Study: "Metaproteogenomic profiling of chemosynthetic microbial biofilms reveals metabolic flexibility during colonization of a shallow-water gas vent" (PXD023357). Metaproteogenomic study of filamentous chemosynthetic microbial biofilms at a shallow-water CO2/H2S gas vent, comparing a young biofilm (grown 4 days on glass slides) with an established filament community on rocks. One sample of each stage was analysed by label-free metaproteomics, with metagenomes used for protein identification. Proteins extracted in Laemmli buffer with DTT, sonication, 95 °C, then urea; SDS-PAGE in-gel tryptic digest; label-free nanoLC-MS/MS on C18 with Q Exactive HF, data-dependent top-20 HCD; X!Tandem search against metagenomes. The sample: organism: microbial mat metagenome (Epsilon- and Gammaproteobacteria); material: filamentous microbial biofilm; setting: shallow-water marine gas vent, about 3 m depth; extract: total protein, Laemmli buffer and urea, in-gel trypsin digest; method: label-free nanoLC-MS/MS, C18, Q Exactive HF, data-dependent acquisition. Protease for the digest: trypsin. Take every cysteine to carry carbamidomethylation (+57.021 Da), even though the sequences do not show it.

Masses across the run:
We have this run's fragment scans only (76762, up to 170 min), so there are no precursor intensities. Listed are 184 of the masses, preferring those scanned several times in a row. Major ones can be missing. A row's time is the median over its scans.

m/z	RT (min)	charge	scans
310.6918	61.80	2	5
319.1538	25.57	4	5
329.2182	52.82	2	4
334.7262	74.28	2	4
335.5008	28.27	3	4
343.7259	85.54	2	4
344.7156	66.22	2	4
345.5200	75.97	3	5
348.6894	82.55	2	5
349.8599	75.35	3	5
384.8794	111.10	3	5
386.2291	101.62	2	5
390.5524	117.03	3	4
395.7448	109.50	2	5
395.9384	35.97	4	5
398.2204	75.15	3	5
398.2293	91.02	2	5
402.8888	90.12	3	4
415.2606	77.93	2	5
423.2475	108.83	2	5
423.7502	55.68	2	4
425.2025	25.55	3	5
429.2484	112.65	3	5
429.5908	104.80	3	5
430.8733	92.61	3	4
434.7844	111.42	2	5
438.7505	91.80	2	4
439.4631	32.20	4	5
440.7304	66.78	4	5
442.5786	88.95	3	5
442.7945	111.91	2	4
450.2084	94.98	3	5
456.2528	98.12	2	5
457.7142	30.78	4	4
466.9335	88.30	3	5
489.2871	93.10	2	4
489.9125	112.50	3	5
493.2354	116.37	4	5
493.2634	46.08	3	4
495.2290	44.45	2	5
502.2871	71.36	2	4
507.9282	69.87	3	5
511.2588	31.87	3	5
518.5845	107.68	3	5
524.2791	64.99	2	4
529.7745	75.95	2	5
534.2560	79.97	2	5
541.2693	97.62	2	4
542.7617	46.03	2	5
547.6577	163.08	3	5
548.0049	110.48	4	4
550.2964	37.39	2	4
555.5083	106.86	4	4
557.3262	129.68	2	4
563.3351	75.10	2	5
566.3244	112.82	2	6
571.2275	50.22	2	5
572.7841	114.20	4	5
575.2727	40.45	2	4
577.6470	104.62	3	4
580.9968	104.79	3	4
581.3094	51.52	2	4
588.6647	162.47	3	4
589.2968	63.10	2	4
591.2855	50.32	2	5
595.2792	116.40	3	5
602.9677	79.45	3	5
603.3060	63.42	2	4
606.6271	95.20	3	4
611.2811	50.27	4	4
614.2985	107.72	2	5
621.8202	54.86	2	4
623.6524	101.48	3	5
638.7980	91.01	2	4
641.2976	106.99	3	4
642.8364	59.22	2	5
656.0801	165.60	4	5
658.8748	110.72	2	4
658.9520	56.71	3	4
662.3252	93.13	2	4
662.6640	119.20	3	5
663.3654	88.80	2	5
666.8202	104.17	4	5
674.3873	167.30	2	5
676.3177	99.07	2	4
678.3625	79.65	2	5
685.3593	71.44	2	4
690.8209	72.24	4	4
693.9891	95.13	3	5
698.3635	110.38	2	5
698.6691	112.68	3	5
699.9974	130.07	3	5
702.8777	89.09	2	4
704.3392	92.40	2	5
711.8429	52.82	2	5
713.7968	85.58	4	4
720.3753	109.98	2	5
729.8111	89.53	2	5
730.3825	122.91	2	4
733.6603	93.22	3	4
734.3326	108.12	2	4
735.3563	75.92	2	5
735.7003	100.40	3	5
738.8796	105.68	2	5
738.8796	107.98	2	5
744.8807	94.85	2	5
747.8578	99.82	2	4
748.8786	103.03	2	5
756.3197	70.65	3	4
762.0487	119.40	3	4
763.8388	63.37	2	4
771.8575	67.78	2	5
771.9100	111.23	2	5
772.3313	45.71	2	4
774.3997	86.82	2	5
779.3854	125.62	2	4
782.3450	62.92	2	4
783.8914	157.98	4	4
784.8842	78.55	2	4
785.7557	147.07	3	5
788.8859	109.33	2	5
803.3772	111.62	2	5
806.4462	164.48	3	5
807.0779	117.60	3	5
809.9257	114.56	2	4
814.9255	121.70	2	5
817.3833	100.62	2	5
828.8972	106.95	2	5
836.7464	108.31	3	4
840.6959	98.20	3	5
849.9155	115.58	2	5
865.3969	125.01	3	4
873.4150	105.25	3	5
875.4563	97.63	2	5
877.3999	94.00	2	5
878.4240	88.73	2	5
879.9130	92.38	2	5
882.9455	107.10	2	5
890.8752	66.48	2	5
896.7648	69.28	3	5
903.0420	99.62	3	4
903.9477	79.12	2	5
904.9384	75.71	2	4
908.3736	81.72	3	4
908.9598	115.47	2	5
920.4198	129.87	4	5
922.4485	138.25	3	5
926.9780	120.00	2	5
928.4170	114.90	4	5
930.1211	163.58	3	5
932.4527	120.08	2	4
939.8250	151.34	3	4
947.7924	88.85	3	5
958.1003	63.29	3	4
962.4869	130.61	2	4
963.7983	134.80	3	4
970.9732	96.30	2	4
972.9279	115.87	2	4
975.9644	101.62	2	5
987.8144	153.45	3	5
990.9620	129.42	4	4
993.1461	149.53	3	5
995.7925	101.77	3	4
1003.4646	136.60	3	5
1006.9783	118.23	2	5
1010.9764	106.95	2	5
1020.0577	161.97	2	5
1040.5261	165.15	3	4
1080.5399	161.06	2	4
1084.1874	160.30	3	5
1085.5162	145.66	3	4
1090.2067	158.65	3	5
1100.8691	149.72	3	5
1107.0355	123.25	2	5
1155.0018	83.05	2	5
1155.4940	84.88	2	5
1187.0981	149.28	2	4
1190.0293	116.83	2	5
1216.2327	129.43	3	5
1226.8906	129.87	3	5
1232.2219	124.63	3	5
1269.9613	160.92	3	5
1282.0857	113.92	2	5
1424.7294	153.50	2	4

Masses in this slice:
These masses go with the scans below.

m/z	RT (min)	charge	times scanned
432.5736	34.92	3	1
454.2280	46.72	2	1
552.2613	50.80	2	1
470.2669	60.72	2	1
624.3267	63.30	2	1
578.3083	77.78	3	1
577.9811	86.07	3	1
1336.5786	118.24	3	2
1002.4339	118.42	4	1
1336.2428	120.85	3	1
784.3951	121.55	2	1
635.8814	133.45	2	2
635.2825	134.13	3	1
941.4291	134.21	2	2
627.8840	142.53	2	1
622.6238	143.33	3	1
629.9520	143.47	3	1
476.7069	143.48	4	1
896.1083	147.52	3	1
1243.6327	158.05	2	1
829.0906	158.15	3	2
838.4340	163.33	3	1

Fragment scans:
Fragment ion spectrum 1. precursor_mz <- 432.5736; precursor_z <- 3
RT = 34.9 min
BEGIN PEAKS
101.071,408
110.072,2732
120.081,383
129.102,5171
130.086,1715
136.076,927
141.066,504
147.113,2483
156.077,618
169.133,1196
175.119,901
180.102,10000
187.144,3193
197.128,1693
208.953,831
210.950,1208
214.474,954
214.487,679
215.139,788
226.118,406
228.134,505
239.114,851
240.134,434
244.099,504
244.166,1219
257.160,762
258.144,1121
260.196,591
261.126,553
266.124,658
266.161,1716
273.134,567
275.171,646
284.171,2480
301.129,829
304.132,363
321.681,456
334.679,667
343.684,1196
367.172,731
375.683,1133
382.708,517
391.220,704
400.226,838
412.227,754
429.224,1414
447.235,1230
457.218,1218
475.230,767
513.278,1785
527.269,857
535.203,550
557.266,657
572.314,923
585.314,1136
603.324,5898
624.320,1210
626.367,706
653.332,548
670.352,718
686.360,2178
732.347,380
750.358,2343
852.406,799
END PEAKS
Peptide: ANKENLLTHQK
Conf.: 99%
Annotation: 101.071 immonium Q; 110.072 immonium H; 129.102 y1-H2O+; 130.086 y1-NH3+; 147.113 y1+; 257.160 y2-H2O+; 258.144 y2-NH3+; 275.171 y2+; 412.227 y3+; 513.278 y4+; 557.266 b5+; 626.367 y5+; 653.332 b6-NH3+; 670.352 b6+

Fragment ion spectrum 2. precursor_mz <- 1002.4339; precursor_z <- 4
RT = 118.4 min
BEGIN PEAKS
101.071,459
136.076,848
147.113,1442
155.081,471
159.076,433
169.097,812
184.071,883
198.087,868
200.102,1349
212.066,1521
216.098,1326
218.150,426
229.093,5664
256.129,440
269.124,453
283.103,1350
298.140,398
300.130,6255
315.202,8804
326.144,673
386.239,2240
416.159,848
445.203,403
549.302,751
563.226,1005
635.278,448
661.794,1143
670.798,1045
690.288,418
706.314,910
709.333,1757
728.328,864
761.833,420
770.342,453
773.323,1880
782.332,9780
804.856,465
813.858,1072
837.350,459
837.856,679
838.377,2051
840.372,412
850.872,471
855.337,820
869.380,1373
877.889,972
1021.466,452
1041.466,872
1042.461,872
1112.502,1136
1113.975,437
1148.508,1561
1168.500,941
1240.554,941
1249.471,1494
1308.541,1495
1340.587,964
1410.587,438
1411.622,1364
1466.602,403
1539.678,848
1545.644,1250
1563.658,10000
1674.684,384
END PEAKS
Peptide: TNAPEASHTLM[Oxidation]N[Deamidated]AAQSAGMNTGAAQPGTCFYECYAPAK selected as M+1
Conf.: 40%
Other possibilities: TNAPEASHTLM[Oxidation]NAAQSAGMN[Deamidated]TGAAQPGTCFYECYAPAK selected as M+1 30%; TNAPEASHTLM[Oxidation]NAAQ[Deamidated]SAGMNTGAAQPGTCFYECYAPAK selected as M+1 10%; TNAPEASHTLM[Oxidation]NAAQSAGMNTGAAQ[Deamidated]PGTCFYECYAPAK selected as M+1 5%
Annotation (top candidate): 101.071 immonium Q; 136.076 immonium Y; 147.113 y1+; 155.081 internal PG; 159.076 internal AS; 169.097 internal AP; 198.087 b2-H2O+; 200.102 internal AQ; 216.098 b2+; 218.150 y2+; 256.129 internal PGT; 269.124 b3-H2O+; 298.140 internal APE; 315.202 y3+; 326.144 internal SHT; 386.239 y4+; 416.159 internal PGTC; 549.302 y5+; 563.226 internal PGTCF; 709.333 y6+; 773.323 y13-H2O++; 782.332 y13++; 837.350 y14-H2O++; 837.856 y14-NH3++; 838.377 y7+; 1113.975 b23-NH3++; 1148.508 y9+; 1308.541 y10+; 1340.587 b28-H2O++; 1410.587 y27-NH3++; 1466.602 y12+; 1545.644 y13-H2O+; 1563.658 y13+; 1674.684 y14-NH3+

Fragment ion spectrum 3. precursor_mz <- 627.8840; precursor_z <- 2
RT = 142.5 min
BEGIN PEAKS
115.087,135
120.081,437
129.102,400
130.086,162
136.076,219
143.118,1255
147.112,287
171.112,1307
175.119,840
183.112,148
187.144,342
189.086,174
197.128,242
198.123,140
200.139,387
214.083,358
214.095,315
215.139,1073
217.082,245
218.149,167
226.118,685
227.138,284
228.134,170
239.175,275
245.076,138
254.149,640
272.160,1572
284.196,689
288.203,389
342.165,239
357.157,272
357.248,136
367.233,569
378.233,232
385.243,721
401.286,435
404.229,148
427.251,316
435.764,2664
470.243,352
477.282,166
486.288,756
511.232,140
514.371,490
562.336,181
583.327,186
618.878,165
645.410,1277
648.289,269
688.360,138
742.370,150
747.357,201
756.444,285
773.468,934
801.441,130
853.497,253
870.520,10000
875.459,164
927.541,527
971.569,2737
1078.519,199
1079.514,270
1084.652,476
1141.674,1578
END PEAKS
Peptide: IGITPQMLILR
Conf.: 99%
Annotation: 143.118 a2+; 171.112 b2+; 175.119 y1+; 187.144 internal IT-CO; 197.128 internal IT-H2O; 198.123 internal PQ-CO; 215.139 internal IT; 226.118 internal PQ; 254.149 internal GIT-H2O; 272.160 internal GIT; 284.196 b3+; 288.203 y2+; 357.157 internal PQM; 357.248 a4+; 367.233 b4-H2O+; 385.243 b4+; 401.286 y3+; 427.251 y7-NH3++; 435.764 y7++; 470.243 internal PQML; 477.282 y8-H2O++; 486.288 y8++; 514.371 y4+; 562.336 y10-H2O++; 583.327 internal PQMLI; 618.878 precursor-H2O++; 645.410 y5+; 756.444 y6-NH3+; 773.468 y6+; 853.497 y7-NH3+; 870.520 y7+; 971.569 y8+; 1084.652 y9+; 1141.674 y10+
Apparently also in the isolation window: GISEEDAVSMIVHGFCK, 3+, precursor 626.96. Ions: 147.112 y1+; 511.232 y4+; 648.289 y5+; 747.357 y6+; 1078.519 y9+

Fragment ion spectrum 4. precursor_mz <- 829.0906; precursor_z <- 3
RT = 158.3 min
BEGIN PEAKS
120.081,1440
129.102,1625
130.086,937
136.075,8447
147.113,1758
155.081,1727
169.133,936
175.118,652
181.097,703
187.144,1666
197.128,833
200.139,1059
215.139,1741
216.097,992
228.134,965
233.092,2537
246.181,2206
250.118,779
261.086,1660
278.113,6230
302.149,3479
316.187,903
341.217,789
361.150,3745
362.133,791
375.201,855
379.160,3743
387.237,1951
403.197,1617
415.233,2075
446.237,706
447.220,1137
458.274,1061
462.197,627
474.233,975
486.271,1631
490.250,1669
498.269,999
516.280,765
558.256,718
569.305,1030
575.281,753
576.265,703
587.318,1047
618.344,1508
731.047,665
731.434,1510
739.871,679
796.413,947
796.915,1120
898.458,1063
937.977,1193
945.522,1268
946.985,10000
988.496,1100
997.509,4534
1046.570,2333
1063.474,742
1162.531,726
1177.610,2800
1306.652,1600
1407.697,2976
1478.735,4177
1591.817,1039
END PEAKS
Peptide: YNTITPGFIATEMTDVLKDEVK
Conf.: 99%
Annotation: 120.081 immonium F; 129.102 y1-H2O+; 130.086 y1-NH3+; 136.075 immonium Y; 147.113 y1+; 155.081 internal PG; 187.144 internal TI-CO; 197.128 internal TI-H2O; 215.139 internal TI; 216.097 internal NT; 246.181 y2+; 250.118 a2+; 261.086 b2-NH3+; 278.113 b2+; 302.149 internal PGF; 316.187 internal TIT; 361.150 b3-H2O+; 362.133 b3-NH3+; 379.160 b3+; 403.197 internal TPGF; 415.233 internal PGFI; 474.233 b4-H2O+; 486.271 internal PGFIA; 490.250 y4+; 575.281 b5-H2O+; 576.265 b5-NH3+; 587.318 internal PGFIAT; 618.344 y5+; 731.434 y6+; 739.871 y13++; 796.413 y14++; 796.915 y14++ isotope; 898.458 y16++; 937.977 y17-H2O++; 945.522 y8+; 946.985 y17++; 988.496 y18-H2O++; 997.509 y18++; 1046.570 y9+; 1177.610 y10+; 1306.652 y11+; 1407.697 y12+; 1478.735 y13+; 1591.817 y14+

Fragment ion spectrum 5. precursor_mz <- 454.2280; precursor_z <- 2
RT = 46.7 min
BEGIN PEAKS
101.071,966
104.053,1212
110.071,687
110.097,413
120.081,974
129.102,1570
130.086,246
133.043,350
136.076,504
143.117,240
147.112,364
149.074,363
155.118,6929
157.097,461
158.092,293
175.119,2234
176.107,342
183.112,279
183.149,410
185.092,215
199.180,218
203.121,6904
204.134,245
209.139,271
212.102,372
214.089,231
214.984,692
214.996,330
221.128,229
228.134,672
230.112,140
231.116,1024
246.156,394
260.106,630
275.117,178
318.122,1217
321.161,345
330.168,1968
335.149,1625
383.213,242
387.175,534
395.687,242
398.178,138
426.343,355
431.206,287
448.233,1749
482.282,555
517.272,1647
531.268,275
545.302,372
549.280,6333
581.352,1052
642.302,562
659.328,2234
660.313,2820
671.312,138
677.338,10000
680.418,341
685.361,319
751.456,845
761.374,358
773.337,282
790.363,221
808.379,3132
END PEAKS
Peptide: VMQTLCR
Conf.: 99%
Annotation: 101.071 immonium Q; 104.053 immonium M; 133.043 immonium C(cam); 158.092 y1-NH3+; 175.119 y1+; 203.121 a2+; 212.102 internal QT-H2O; 230.112 internal QT; 231.116 b2+; 260.106 internal MQ; 318.122 y2-NH3+; 330.168 y5-H2O++; 335.149 y2+; 395.687 y6-H2O++; 431.206 y3-NH3+; 448.233 y3+; 531.268 y4-H2O+; 549.280 y4+; 659.328 y5-H2O+; 660.313 y5-NH3+; 677.338 y5+; 790.363 y6-H2O+; 808.379 y6+

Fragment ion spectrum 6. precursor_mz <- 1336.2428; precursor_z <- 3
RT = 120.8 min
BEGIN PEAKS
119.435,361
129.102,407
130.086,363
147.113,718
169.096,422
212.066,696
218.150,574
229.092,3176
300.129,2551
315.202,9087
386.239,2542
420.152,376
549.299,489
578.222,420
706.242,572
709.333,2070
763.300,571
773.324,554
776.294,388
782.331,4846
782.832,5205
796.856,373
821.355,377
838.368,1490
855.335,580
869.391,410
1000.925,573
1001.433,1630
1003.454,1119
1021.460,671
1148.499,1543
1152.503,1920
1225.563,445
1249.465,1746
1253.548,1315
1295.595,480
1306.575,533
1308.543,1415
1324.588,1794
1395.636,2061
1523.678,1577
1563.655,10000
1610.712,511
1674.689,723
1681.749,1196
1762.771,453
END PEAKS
Peptide: TN[Deamidated]APEASHTLM[Oxidation]NAAQSAGMNTGAAQPGTCFYECYAPAK selected as M+1
Conf.: 45%
Other possibilities: TNAPEASHTLM[Oxidation]N[Deamidated]AAQSAGMNTGAAQPGTCFYECYAPAK selected as M+1 30%; TNAPEASHTLM[Oxidation]NAAQSAGMN[Deamidated]TGAAQPGTCFYECYAPAK selected as M+1 10%; TNAPEASHTLM[Oxidation]NAAQ[Deamidated]SAGMNTGAAQPGTCFYECYAPAK selected as M+1 5%
Annotation (top candidate): 129.102 y1-H2O+; 130.086 y1-NH3+; 147.113 y1+; 169.096 internal AP; 218.150 y2+; 315.202 y3+; 386.239 y4+; 549.299 y5+; 709.333 y6+; 773.324 y13-H2O++; 782.331 y13++; 782.832 y13++ isotope; 821.355 b16++; 838.368 y7+; 1001.433 y8+; 1148.499 y9+; 1152.503 b11-H2O+; 1308.543 y10+; 1563.655 y13+; 1674.689 y14-NH3+; 1762.771 y15+

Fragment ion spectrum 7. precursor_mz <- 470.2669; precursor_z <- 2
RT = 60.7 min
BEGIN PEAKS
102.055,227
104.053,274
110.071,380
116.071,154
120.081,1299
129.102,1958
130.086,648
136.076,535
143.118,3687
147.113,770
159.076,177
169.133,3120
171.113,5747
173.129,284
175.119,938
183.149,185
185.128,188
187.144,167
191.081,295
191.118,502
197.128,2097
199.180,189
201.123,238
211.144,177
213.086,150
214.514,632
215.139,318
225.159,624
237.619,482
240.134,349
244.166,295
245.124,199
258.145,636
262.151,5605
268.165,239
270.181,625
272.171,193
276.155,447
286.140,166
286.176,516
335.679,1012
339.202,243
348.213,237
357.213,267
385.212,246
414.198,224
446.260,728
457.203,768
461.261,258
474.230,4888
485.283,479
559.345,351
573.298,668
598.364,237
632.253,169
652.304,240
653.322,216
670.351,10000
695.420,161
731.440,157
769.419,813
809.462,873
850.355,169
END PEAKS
Peptide: AVVPVPDSR
Conf.: 99%
Annotation: 143.118 a2+; 169.133 internal VP-CO; 171.113 b2+; 175.119 y1+; 197.128 internal VP; 213.086 internal PD; 237.619 y4++; 245.124 y2-NH3+; 262.151 y2+; 270.181 b3+; 335.679 y6++; 385.212 y7++; 457.203 y4-NH3+; 461.261 precursor-H2O++; 474.230 y4+; 573.298 y5+; 653.322 y6-NH3+; 670.351 y6+; 769.419 y7+

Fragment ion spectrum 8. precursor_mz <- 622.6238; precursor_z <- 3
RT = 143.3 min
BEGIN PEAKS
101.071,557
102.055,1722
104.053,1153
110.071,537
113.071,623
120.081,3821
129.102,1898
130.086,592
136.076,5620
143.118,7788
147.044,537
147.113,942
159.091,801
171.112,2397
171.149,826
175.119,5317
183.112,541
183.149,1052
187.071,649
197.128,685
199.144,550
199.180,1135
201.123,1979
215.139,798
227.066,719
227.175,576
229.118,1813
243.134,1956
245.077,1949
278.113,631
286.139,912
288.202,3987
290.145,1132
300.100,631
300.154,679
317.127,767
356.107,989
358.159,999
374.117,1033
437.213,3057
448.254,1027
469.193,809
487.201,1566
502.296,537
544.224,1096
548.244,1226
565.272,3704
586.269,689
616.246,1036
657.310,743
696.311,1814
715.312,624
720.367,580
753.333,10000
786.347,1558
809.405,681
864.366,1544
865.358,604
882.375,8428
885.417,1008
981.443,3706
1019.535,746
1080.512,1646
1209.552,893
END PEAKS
Peptide: GIEDELEVVEGMQFDR
Conf.: 99%
Annotation: 101.071 immonium Q; 102.055 immonium E; 104.053 immonium M; 120.081 immonium F; 143.118 a2+; 171.112 b2+; 171.149 internal VV-CO; 175.119 y1+; 187.071 internal EG; 199.144 internal VV; 201.123 internal EV-CO; 215.139 internal IE-CO; 227.066 internal ED-H2O; 229.118 internal EV; 243.134 internal IE; 245.077 internal ED; 286.139 internal VEG; 290.145 y2+; 300.154 b3+; 317.127 internal GMQ; 356.107 internal EDE-H2O; 358.159 internal IED; 374.117 internal EDE; 437.213 y3+; 487.201 internal IEDE; 544.224 b5+; 548.244 y4-NH3+; 565.272 y4+; 657.310 b6+; 696.311 y5+; 753.333 y6+; 786.347 b7+; 864.366 y7-H2O+; 882.375 y7+; 885.417 b8+; 981.443 y8+; 1080.512 y9+; 1209.552 y10+

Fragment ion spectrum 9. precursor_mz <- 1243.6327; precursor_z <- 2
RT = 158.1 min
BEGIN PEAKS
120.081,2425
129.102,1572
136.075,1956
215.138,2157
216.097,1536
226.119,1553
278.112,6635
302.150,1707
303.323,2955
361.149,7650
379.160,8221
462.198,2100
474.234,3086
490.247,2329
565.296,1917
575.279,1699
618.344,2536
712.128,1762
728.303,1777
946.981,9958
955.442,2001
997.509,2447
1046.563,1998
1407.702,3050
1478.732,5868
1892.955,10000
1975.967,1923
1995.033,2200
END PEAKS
Peptide: YNTITPGFIATEMTDVLKDEVK selected as M+1
Conf.: 90%
Annotation: 120.081 immonium F; 129.102 y1-H2O+; 136.075 immonium Y; 215.138 internal TI; 216.097 internal NT; 278.112 b2+; 302.150 internal PGF; 361.149 b3-H2O+; 379.160 b3+; 474.234 b4-H2O+; 490.247 y4+; 575.279 b5-H2O+; 618.344 y5+; 946.981 y17++; 997.509 y18++; 1046.563 y9+; 1407.702 y12+; 1478.732 y13+; 1892.955 y17+

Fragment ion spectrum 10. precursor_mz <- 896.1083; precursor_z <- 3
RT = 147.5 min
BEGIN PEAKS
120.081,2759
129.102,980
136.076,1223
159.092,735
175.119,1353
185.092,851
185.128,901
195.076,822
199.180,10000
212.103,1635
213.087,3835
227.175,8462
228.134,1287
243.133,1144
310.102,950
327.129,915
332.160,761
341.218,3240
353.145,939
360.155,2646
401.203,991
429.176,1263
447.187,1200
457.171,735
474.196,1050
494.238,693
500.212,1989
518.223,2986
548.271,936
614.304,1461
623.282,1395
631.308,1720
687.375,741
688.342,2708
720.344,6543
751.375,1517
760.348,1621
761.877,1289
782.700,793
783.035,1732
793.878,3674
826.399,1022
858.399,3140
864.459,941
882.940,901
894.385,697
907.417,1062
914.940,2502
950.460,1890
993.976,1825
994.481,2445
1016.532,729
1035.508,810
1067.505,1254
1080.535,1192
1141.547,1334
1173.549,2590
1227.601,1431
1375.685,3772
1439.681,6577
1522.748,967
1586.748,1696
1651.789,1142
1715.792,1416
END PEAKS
Peptide: LLNPDFSAIEFPDFSEE[Methyl]K[Methyl]TMATR
Conf.: 75%
Annotation: 120.081 immonium F; 175.119 y1+; 185.092 internal PD-CO; 185.128 internal AI; 199.180 a2+; 212.103 internal NP; 213.087 internal PD; 227.175 b2+; 228.134 internal LN; 243.133 internal IE; 327.129 internal NPD; 341.218 b3+; 360.155 internal PDF; 401.203 internal SAIE; 447.187 internal PDFS; 474.196 internal NPDF; 518.223 internal PDFSA; 614.304 y10++; 631.308 internal PDFSAI; 720.344 y12++; 782.700 y20+++; 783.035 y20+++ isotope; 793.878 y13++; 858.399 y14++; 864.459 y7+; 914.940 y15++; 950.460 y16++; 993.976 y17++; 994.481 y17++ isotope; 1067.505 y18++; 1080.535 y9+; 1173.549 y20++; 1227.601 y10+; 1439.681 y12+; 1586.748 y13+; 1715.792 y14+

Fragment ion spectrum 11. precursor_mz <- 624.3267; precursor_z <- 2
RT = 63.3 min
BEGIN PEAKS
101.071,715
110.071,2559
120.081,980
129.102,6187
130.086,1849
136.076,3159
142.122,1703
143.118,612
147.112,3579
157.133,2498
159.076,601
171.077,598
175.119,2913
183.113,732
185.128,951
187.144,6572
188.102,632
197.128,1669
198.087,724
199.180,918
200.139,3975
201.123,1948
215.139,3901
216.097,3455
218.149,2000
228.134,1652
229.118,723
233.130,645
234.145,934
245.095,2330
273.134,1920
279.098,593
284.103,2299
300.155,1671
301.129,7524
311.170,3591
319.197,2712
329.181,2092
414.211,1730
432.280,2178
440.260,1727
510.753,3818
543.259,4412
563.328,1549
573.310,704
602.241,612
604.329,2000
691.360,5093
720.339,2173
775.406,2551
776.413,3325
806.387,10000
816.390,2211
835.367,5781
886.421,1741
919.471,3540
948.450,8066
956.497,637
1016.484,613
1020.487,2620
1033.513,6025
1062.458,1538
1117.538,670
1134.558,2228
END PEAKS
Peptide: ITNLDSGDITAK
Conf.: 99%
Annotation: 129.102 y1-H2O+; 130.086 y1-NH3+; 147.112 y1+; 187.144 a2+; 197.128 b2-H2O+; 200.139 y2-H2O+; 201.123 y2-NH3+; 215.139 b2+; 218.149 y2+; 311.170 b3-H2O+; 319.197 y3+; 329.181 b3+; 432.280 y4+; 604.329 y6+; 691.360 y7+; 806.387 y8+; 919.471 y9+; 1016.484 y10-NH3+; 1033.513 y10+; 1117.538 y11-NH3+; 1134.558 y11+

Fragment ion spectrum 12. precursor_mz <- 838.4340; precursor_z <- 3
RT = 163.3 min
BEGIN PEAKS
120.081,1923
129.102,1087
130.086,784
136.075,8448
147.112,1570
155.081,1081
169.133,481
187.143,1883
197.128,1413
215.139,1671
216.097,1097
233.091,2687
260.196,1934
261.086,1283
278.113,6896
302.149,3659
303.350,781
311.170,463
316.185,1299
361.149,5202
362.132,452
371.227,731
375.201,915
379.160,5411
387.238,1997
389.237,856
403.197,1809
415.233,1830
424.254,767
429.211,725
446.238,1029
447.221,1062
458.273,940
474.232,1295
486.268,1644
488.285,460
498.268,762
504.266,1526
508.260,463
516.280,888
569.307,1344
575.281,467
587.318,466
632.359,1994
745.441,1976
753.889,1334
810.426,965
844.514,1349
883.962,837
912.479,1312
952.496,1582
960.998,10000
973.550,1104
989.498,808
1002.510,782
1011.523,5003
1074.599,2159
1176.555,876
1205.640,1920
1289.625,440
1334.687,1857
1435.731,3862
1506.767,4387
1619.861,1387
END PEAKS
Peptide: no reliable match

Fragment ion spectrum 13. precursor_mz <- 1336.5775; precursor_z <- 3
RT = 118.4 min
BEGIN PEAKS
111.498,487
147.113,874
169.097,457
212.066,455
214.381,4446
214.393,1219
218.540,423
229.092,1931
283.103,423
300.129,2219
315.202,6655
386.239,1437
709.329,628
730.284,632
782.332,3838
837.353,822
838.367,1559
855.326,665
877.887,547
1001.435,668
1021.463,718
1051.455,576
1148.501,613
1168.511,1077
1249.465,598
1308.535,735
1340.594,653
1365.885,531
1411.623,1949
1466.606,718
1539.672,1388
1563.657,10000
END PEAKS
Peptide: TN[Deamidated]APEASHTLM[Oxidation]NAAQSAGMNTGAAQPGTCFYECYAPAK selected as M+2
Conf.: 35%
Other possibilities: TNAPEASHTLM[Oxidation]N[Deamidated]AAQSAGMNTGAAQPGTCFYECYAPAK selected as M+2 25%; TNAPEASHTLM[Oxidation]NAAQSAGMN[Deamidated]TGAAQPGTCFYECYAPAK selected as M+2 20%; TNAPEASHTLM[Oxidation]NAAQ[Deamidated]SAGMNTGAAQPGTCFYECYAPAK selected as M+2 5%
Annotation (top candidate): 147.113 y1+; 169.097 internal AP; 315.202 y3+; 386.239 y4+; 709.329 y6+; 782.332 y13++; 837.353 y14-H2O++; 838.367 y7+; 1001.435 y8+; 1148.501 y9+; 1308.535 y10+; 1340.594 b28-H2O++; 1466.606 y12+; 1539.672 y29-H2O++; 1563.657 y13+

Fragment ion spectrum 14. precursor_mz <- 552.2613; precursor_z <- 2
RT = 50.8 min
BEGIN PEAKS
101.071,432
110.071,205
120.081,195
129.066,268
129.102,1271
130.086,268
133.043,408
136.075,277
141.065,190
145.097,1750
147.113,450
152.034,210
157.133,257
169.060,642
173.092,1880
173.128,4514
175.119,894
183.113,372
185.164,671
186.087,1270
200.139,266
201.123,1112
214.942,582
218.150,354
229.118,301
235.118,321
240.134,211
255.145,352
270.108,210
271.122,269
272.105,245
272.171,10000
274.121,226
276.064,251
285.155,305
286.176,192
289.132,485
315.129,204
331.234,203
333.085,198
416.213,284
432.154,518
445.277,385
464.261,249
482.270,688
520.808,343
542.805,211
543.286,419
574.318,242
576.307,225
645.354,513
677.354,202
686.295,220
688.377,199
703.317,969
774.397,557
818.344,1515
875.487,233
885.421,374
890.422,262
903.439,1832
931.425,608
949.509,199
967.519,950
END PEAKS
Peptide: TAIDCGVDPR
Conf.: 99%
Annotation: 133.043 immonium C(cam); 145.097 a2+; 173.092 b2+; 175.119 y1+; 201.123 internal ID-CO; 229.118 internal ID; 255.145 y2-NH3+; 272.171 y2+; 276.064 internal DC; 286.176 b3+; 333.085 internal DCG; 432.154 internal DCGV; 543.286 y5+; 686.295 y6-NH3+; 703.317 y6+; 818.344 y7+; 931.425 y8+

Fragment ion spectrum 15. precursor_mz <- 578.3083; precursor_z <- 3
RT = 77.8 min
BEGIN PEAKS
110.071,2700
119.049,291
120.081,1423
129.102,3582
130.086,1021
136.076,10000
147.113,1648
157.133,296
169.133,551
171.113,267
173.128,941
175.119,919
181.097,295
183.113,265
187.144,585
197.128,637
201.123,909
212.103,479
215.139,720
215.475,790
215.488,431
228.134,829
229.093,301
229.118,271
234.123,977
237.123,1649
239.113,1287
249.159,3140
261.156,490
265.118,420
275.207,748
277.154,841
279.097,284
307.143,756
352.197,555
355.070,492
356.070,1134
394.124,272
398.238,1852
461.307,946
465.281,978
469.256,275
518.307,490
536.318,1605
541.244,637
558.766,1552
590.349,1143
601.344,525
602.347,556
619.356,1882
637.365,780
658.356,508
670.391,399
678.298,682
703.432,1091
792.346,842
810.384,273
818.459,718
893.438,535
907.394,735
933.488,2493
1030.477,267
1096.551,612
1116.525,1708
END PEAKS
Peptide: HTLLATYN[Deamidated]DIESVKK
Conf.: 99%
Annotation: 110.071 immonium H; 129.102 y1-H2O+; 130.086 y1-NH3+; 136.076 immonium Y; 147.113 y1+; 187.144 internal TL-CO; 197.128 internal TL-H2O; 201.123 internal DI-CO; 215.139 internal TL; 229.118 internal DI; 237.123 internal TY-CO; 239.113 b2+; 265.118 internal TY; 275.207 y2+; 279.097 internal YN[Deamidated]; 352.197 b3+; 394.124 internal YN[Deamidated]D; 461.307 y4+; 465.281 b4+; 518.307 b5-H2O+; 536.318 b5+; 590.349 y5+; 619.356 b6-H2O+; 637.365 b6+; 703.432 y6+; 818.459 y7+; 933.488 y8+; 1030.477 b9+; 1096.551 y9+

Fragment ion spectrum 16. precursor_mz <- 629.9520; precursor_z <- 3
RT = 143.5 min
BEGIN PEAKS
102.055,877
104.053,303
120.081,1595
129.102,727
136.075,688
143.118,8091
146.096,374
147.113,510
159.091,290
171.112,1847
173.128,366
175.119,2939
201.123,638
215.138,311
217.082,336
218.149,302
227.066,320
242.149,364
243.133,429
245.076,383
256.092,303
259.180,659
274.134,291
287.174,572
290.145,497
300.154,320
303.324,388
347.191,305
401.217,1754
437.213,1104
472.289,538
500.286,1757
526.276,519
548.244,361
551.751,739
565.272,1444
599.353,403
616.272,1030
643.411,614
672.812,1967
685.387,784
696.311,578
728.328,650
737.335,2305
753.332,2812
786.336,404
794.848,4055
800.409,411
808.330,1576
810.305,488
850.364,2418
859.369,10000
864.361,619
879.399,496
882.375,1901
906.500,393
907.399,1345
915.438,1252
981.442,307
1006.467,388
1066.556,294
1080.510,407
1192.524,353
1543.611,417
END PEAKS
Relative to scan 8, the neutral mass is about 21.98 Da heavier. The peaks in common include that scan's y2+, y3+, y4+, y5+, y6+, y7+, y8+ and y9+. Moved by the same mass: that scan's b7+ to 808.330, b8+ to 907.399.
Peptide: GIEDELEVVEGMQFDR with a sodium ion in place of a proton (+21.982 Da); the site is not settled
Conf.: 90%
Annotation: 102.055 immonium E; 104.053 immonium M; 120.081 immonium F; 143.118 a2+; 171.112 b2+; 175.119 y1+; 215.138 internal IE-CO; 217.082 internal ED-CO; 227.066 internal ED-H2O; 243.133 internal IE; 245.076 internal ED; 274.134 y4-H2O++; 290.145 y2+; 300.154 b3+; 437.213 y3+; 548.244 y4-NH3+; 565.272 y4+; 616.272 y10++; 672.812 y11++; 696.311 y5+; 728.328 y12-H2O++; 737.335 y12++; 753.332 y6+; 786.336 y13-NH3++; 794.848 y13++; 808.330 b7+; 850.364 y14-H2O++; 859.369 y14++; 864.361 y7-H2O+; 879.399 a8+; 882.375 y7+; 907.399 b8+; 981.442 y8+; 1006.467 b9+; 1080.510 y9+; 1192.524 b11+

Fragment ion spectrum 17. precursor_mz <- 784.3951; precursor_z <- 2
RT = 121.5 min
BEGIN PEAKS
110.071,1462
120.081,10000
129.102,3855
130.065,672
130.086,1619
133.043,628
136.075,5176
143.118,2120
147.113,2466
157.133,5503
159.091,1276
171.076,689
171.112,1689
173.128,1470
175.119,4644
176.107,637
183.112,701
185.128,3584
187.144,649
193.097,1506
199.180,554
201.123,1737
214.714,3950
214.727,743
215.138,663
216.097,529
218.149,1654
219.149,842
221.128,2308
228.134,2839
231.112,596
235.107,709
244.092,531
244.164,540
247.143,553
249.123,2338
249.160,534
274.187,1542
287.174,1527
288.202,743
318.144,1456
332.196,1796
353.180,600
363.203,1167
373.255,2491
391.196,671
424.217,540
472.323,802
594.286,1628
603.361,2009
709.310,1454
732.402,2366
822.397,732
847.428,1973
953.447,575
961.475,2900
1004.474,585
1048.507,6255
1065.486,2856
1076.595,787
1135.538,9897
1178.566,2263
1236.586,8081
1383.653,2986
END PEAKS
Peptide: ALFTSSNDEMVVVR
Conf.: 99%
Annotation: 120.081 immonium F; 157.133 a2+; 175.119 y1+; 185.128 b2+; 221.128 internal FT-CO; 231.112 internal FT-H2O; 249.123 internal FT; 274.187 y2+; 332.196 b3+; 373.255 y3+; 424.217 y7++; 472.323 y4+; 603.361 y5+; 732.402 y6+; 847.428 y7+; 961.475 y8+; 1048.507 y9+; 1135.538 y10+; 1236.586 y11+; 1383.653 y12+

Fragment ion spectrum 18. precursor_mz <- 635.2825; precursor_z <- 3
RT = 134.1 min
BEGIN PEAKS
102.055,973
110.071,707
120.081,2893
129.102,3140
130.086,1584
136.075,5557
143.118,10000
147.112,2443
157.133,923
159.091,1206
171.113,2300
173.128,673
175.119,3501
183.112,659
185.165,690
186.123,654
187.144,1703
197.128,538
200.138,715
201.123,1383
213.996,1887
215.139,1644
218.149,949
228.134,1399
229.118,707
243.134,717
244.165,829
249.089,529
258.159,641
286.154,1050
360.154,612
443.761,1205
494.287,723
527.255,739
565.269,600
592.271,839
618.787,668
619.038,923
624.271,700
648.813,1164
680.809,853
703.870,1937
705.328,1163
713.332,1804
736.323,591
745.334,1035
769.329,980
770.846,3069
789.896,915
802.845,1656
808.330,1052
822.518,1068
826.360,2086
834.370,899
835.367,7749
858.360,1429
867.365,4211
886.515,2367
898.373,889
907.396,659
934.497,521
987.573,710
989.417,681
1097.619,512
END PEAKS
Relative to scan 16, the neutral mass is about 15.99 Da heavier. Shared peaks include scan 16's b2+, b7+, b8+, y1+ and y4+. Shifted by that mass, divided by the ion's charge: that scan's y6+ to 769.329, y7+ to 898.373, y10++ to 624.271, y11++ to 680.809, y12++ to 745.334.
Peptide: GIEDELEVVEGM[Oxidation]QFDR with a sodium ion in place of a proton (+21.982 Da); the site is not settled
Conf.: 90%
Annotation: 102.055 immonium E; 120.081 immonium F; 143.118 a2+; 171.113 b2+; 175.119 y1+; 565.269 y4+; 592.271 y10-CH4SO++; 624.271 y10++; 648.813 y11-CH4SO++; 680.809 y11++; 705.328 y6-CH4SO+; 713.332 y12-CH4SO++; 736.323 y12-H2O++; 745.334 y12++; 769.329 y6+; 770.846 y13-CH4SO++; 802.845 y13++; 808.330 b7+; 834.370 y7-CH4SO+; 835.367 y14-CH4SO++; 858.360 y14-H2O++; 867.365 y14++; 898.373 y7+; 907.396 b8+

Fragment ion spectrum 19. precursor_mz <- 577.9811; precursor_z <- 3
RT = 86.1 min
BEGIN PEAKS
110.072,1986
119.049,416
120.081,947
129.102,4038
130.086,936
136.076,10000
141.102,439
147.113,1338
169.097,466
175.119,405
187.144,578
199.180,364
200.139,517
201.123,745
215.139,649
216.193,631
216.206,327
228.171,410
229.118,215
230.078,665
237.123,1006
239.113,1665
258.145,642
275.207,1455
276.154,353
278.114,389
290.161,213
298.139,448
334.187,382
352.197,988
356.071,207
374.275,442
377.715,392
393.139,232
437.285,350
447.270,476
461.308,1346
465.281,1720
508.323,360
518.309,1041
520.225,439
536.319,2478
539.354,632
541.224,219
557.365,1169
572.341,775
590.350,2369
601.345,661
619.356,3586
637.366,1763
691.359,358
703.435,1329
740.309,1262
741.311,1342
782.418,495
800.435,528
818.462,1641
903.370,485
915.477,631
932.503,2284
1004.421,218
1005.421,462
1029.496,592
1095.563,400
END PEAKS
Against scan 15, this peptide measures about 0.98 Da lighter. Shared peaks include that scan's b5+, b6+, y1+, y2+, y4+, y5+, y6+ and y7+. Moved by the same mass: that scan's b9+ to 1029.496, y8+ to 932.503, y9+ to 1095.563.
Peptide: HTLLATYNDIESVKK
Conf.: 99%
Annotation: 110.072 immonium H; 129.102 y1-H2O+; 130.086 y1-NH3+; 136.076 immonium Y; 147.113 y1+; 187.144 internal TL-CO; 201.123 internal DI-CO; 215.139 internal TL; 228.171 internal VK; 229.118 internal DI; 230.078 internal ND; 239.113 b2+; 275.207 y2+; 278.114 internal YN; 334.187 b3-H2O+; 352.197 b3+; 374.275 y3+; 393.139 internal YND; 437.285 a4+; 447.270 b4-H2O+; 461.308 y4+; 465.281 b4+; 508.323 a5+; 518.309 b5-H2O+; 536.319 b5+; 572.341 y5-H2O+; 590.350 y5+; 619.356 b6-H2O+; 637.366 b6+; 703.435 y6+; 782.418 b7-H2O+; 800.435 b7+; 818.462 y7+; 915.477 y8-NH3+; 932.503 y8+; 1029.496 b9+; 1095.563 y9+

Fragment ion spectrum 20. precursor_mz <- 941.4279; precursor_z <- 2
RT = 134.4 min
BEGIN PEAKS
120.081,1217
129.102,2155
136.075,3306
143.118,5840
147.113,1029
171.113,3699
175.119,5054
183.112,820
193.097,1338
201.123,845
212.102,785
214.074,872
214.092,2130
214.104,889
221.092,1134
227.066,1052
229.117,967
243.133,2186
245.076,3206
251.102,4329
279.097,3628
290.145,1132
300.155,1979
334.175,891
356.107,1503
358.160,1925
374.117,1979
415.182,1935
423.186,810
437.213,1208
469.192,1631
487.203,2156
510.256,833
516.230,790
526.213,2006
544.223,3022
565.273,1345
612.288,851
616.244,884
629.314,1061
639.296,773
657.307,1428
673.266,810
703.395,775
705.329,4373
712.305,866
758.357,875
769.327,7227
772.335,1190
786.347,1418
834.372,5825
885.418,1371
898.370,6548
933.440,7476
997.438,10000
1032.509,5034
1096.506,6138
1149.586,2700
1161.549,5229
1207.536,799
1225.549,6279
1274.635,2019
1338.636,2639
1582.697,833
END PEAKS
Against scan 8, this peptide measures about 15.99 Da heavier. The peaks in common include that scan's b5+, b6+, b7+, b8+, y1+, y2+, y3+ and y4+. Shifted by that mass: scan 8's y5+ to 712.305, y6+ to 769.327, y7+ to 898.370, y8+ to 997.438, y9+ to 1096.506.
Peptide: GIEDELEVVEGM[Oxidation]QFDR
Conf.: 99%
Annotation: 120.081 immonium F; 143.118 a2+; 171.113 b2+; 175.119 y1+; 201.123 internal EV-CO; 227.066 internal ED-H2O; 229.117 internal EV; 243.133 internal IE; 245.076 internal ED; 290.145 y2+; 300.155 b3+; 356.107 internal EDE-H2O; 358.160 internal IED; 374.117 internal EDE; 415.182 b4+; 437.213 y3+; 487.203 internal IEDE; 516.230 a5+; 526.213 b5-H2O+; 544.223 b5+; 565.273 y4+; 629.314 a6+; 639.296 b6-H2O+; 657.307 b6+; 705.329 y6-CH4SO+; 712.305 y5+; 758.357 a7+; 769.327 y6+; 786.347 b7+; 834.372 y7-CH4SO+; 885.418 b8+; 898.370 y7+; 933.440 y8-CH4SO+; 997.438 y8+; 1032.509 y9-CH4SO+; 1096.506 y9+; 1161.549 y10-CH4SO+; 1207.536 y10-H2O+; 1225.549 y10+; 1274.635 y11-CH4SO+; 1338.636 y11+; 1582.697 y13+

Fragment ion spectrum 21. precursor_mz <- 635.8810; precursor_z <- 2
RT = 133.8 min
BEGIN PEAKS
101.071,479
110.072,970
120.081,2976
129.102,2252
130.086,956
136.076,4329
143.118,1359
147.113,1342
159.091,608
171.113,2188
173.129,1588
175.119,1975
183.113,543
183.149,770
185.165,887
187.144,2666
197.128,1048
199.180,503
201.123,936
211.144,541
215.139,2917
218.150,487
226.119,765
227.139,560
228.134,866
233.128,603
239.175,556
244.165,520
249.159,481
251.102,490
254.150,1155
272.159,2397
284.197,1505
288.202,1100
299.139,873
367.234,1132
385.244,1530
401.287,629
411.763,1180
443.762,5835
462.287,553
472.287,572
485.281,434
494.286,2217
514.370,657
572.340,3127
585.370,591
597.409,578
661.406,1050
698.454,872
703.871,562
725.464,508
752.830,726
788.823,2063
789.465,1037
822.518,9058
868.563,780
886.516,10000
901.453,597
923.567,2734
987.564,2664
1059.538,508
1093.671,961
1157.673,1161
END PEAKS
Relative to scan 3, the neutral mass is about 15.99 Da heavier. Recurring here: that scan's b2+, b3+, b4+, y1+, y2+, y3+ and y4+. Moved by the same mass, divided by the ion's charge: scan 3's y5+ to 661.406, y6+ to 789.465, y7+ to 886.516, y7++ to 443.762, y8+ to 987.564.
Peptide: IGITPQM[Oxidation]LILR
Conf.: 99%
Annotation: 101.071 immonium Q; 143.118 a2+; 171.113 b2+; 175.119 y1+; 254.150 internal GIT-H2O; 272.159 internal GIT; 284.197 b3+; 288.202 y2+; 367.234 b4-H2O+; 385.244 b4+; 401.287 y3+; 411.763 y7-CH4SO++; 443.762 y7++; 462.287 y8-CH4SO++; 485.281 y8-H2O++; 494.286 y8++; 514.370 y4+; 597.409 y5-CH4SO+; 661.406 y5+; 725.464 y6-CH4SO+; 789.465 y6+; 822.518 y7-CH4SO+; 886.516 y7+; 923.567 y8-CH4SO+; 987.564 y8+; 1093.671 y10-CH4SO+; 1157.673 y10+

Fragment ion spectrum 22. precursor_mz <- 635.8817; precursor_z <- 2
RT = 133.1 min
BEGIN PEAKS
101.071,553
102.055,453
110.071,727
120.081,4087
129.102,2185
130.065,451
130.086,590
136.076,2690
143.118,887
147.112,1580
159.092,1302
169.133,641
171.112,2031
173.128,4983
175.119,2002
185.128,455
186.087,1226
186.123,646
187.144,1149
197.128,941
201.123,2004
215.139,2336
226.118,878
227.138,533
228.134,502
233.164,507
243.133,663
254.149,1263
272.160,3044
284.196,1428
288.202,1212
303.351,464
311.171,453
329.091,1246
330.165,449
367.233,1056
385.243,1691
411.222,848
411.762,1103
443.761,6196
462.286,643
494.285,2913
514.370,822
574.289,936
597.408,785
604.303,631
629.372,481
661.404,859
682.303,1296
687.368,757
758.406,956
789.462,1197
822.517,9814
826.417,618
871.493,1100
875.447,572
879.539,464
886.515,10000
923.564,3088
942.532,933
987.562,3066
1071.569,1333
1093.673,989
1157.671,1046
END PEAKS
The same precursor as scan 21. Recurring here: scan 21's y4+, y5+, y6+, y7+, y7++, y8+, y8++ and y10+.
Peptide: IGITPQM[Oxidation]LILR
Conf.: 99%
Annotation: 101.071 immonium Q; 143.118 a2+; 171.112 b2+; 175.119 y1+; 254.149 internal GIT-H2O; 272.160 internal GIT; 284.196 b3+; 288.202 y2+; 367.233 b4-H2O+; 385.243 b4+; 411.762 y7-CH4SO++; 443.761 y7++; 462.286 y8-CH4SO++; 494.285 y8++; 514.370 y4+; 597.408 y5-CH4SO+; 661.404 y5+; 789.462 y6+; 822.517 y7-CH4SO+; 886.515 y7+; 923.564 y8-CH4SO+; 987.562 y8+; 1093.673 y10-CH4SO+; 1157.671 y10+

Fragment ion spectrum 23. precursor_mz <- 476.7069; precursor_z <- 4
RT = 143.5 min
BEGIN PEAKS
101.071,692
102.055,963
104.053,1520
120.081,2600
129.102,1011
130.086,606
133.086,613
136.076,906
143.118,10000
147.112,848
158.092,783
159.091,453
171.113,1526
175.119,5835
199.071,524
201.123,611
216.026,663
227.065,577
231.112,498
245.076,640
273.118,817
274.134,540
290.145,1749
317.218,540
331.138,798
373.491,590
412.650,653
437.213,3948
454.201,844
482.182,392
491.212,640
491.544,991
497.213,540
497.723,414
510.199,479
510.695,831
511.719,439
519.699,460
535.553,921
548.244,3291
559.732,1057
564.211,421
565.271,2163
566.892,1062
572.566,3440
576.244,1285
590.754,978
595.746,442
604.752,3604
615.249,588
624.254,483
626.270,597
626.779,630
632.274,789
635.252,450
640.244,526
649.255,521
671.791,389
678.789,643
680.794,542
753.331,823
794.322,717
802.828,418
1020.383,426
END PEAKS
Peptide: no reliable match

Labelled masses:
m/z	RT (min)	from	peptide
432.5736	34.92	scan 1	ANKENLLTHQK
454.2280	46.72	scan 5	VMQTLCR
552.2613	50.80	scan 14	TAIDCGVDPR
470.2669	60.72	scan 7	AVVPVPDSR
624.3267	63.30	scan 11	ITNLDSGDITAK
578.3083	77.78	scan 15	HTLLATYN[Deamidated]DIESVKK
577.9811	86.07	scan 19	HTLLATYNDIESVKK
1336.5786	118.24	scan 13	TN[Deamidated]APEASHTLM[Oxidation]NAAQSAGMNTGAAQPGTCFYECYAPAK selected as M+2 (uncertain)
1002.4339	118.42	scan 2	TNAPEASHTLM[Oxidation]N[Deamidated]AAQSAGMNTGAAQPGTCFYECYAPAK selected as M+1 (uncertain)
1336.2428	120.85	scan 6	TN[Deamidated]APEASHTLM[Oxidation]NAAQSAGMNTGAAQPGTCFYECYAPAK selected as M+1 (uncertain)
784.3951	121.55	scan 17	ALFTSSNDEMVVVR
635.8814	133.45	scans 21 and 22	IGITPQM[Oxidation]LILR
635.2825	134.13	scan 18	GIEDELEVVEGM[Oxidation]QFDR plus a sodium ion in place of a proton (+21.982 Da), site not determined
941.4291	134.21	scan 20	GIEDELEVVEGM[Oxidation]QFDR
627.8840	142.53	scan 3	IGITPQMLILR
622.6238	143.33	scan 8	GIEDELEVVEGMQFDR
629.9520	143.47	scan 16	GIEDELEVVEGMQFDR with a sodium ion in place of a proton (+21.982 Da); the site is not settled
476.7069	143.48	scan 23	unlabelled
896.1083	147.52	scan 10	LLNPDFSAIEFPDFSEE[Methyl]K[Methyl]TMATR (uncertain)
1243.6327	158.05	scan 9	YNTITPGFIATEMTDVLKDEVK selected as M+1
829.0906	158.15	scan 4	YNTITPGFIATEMTDVLKDEVK
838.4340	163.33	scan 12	unlabelled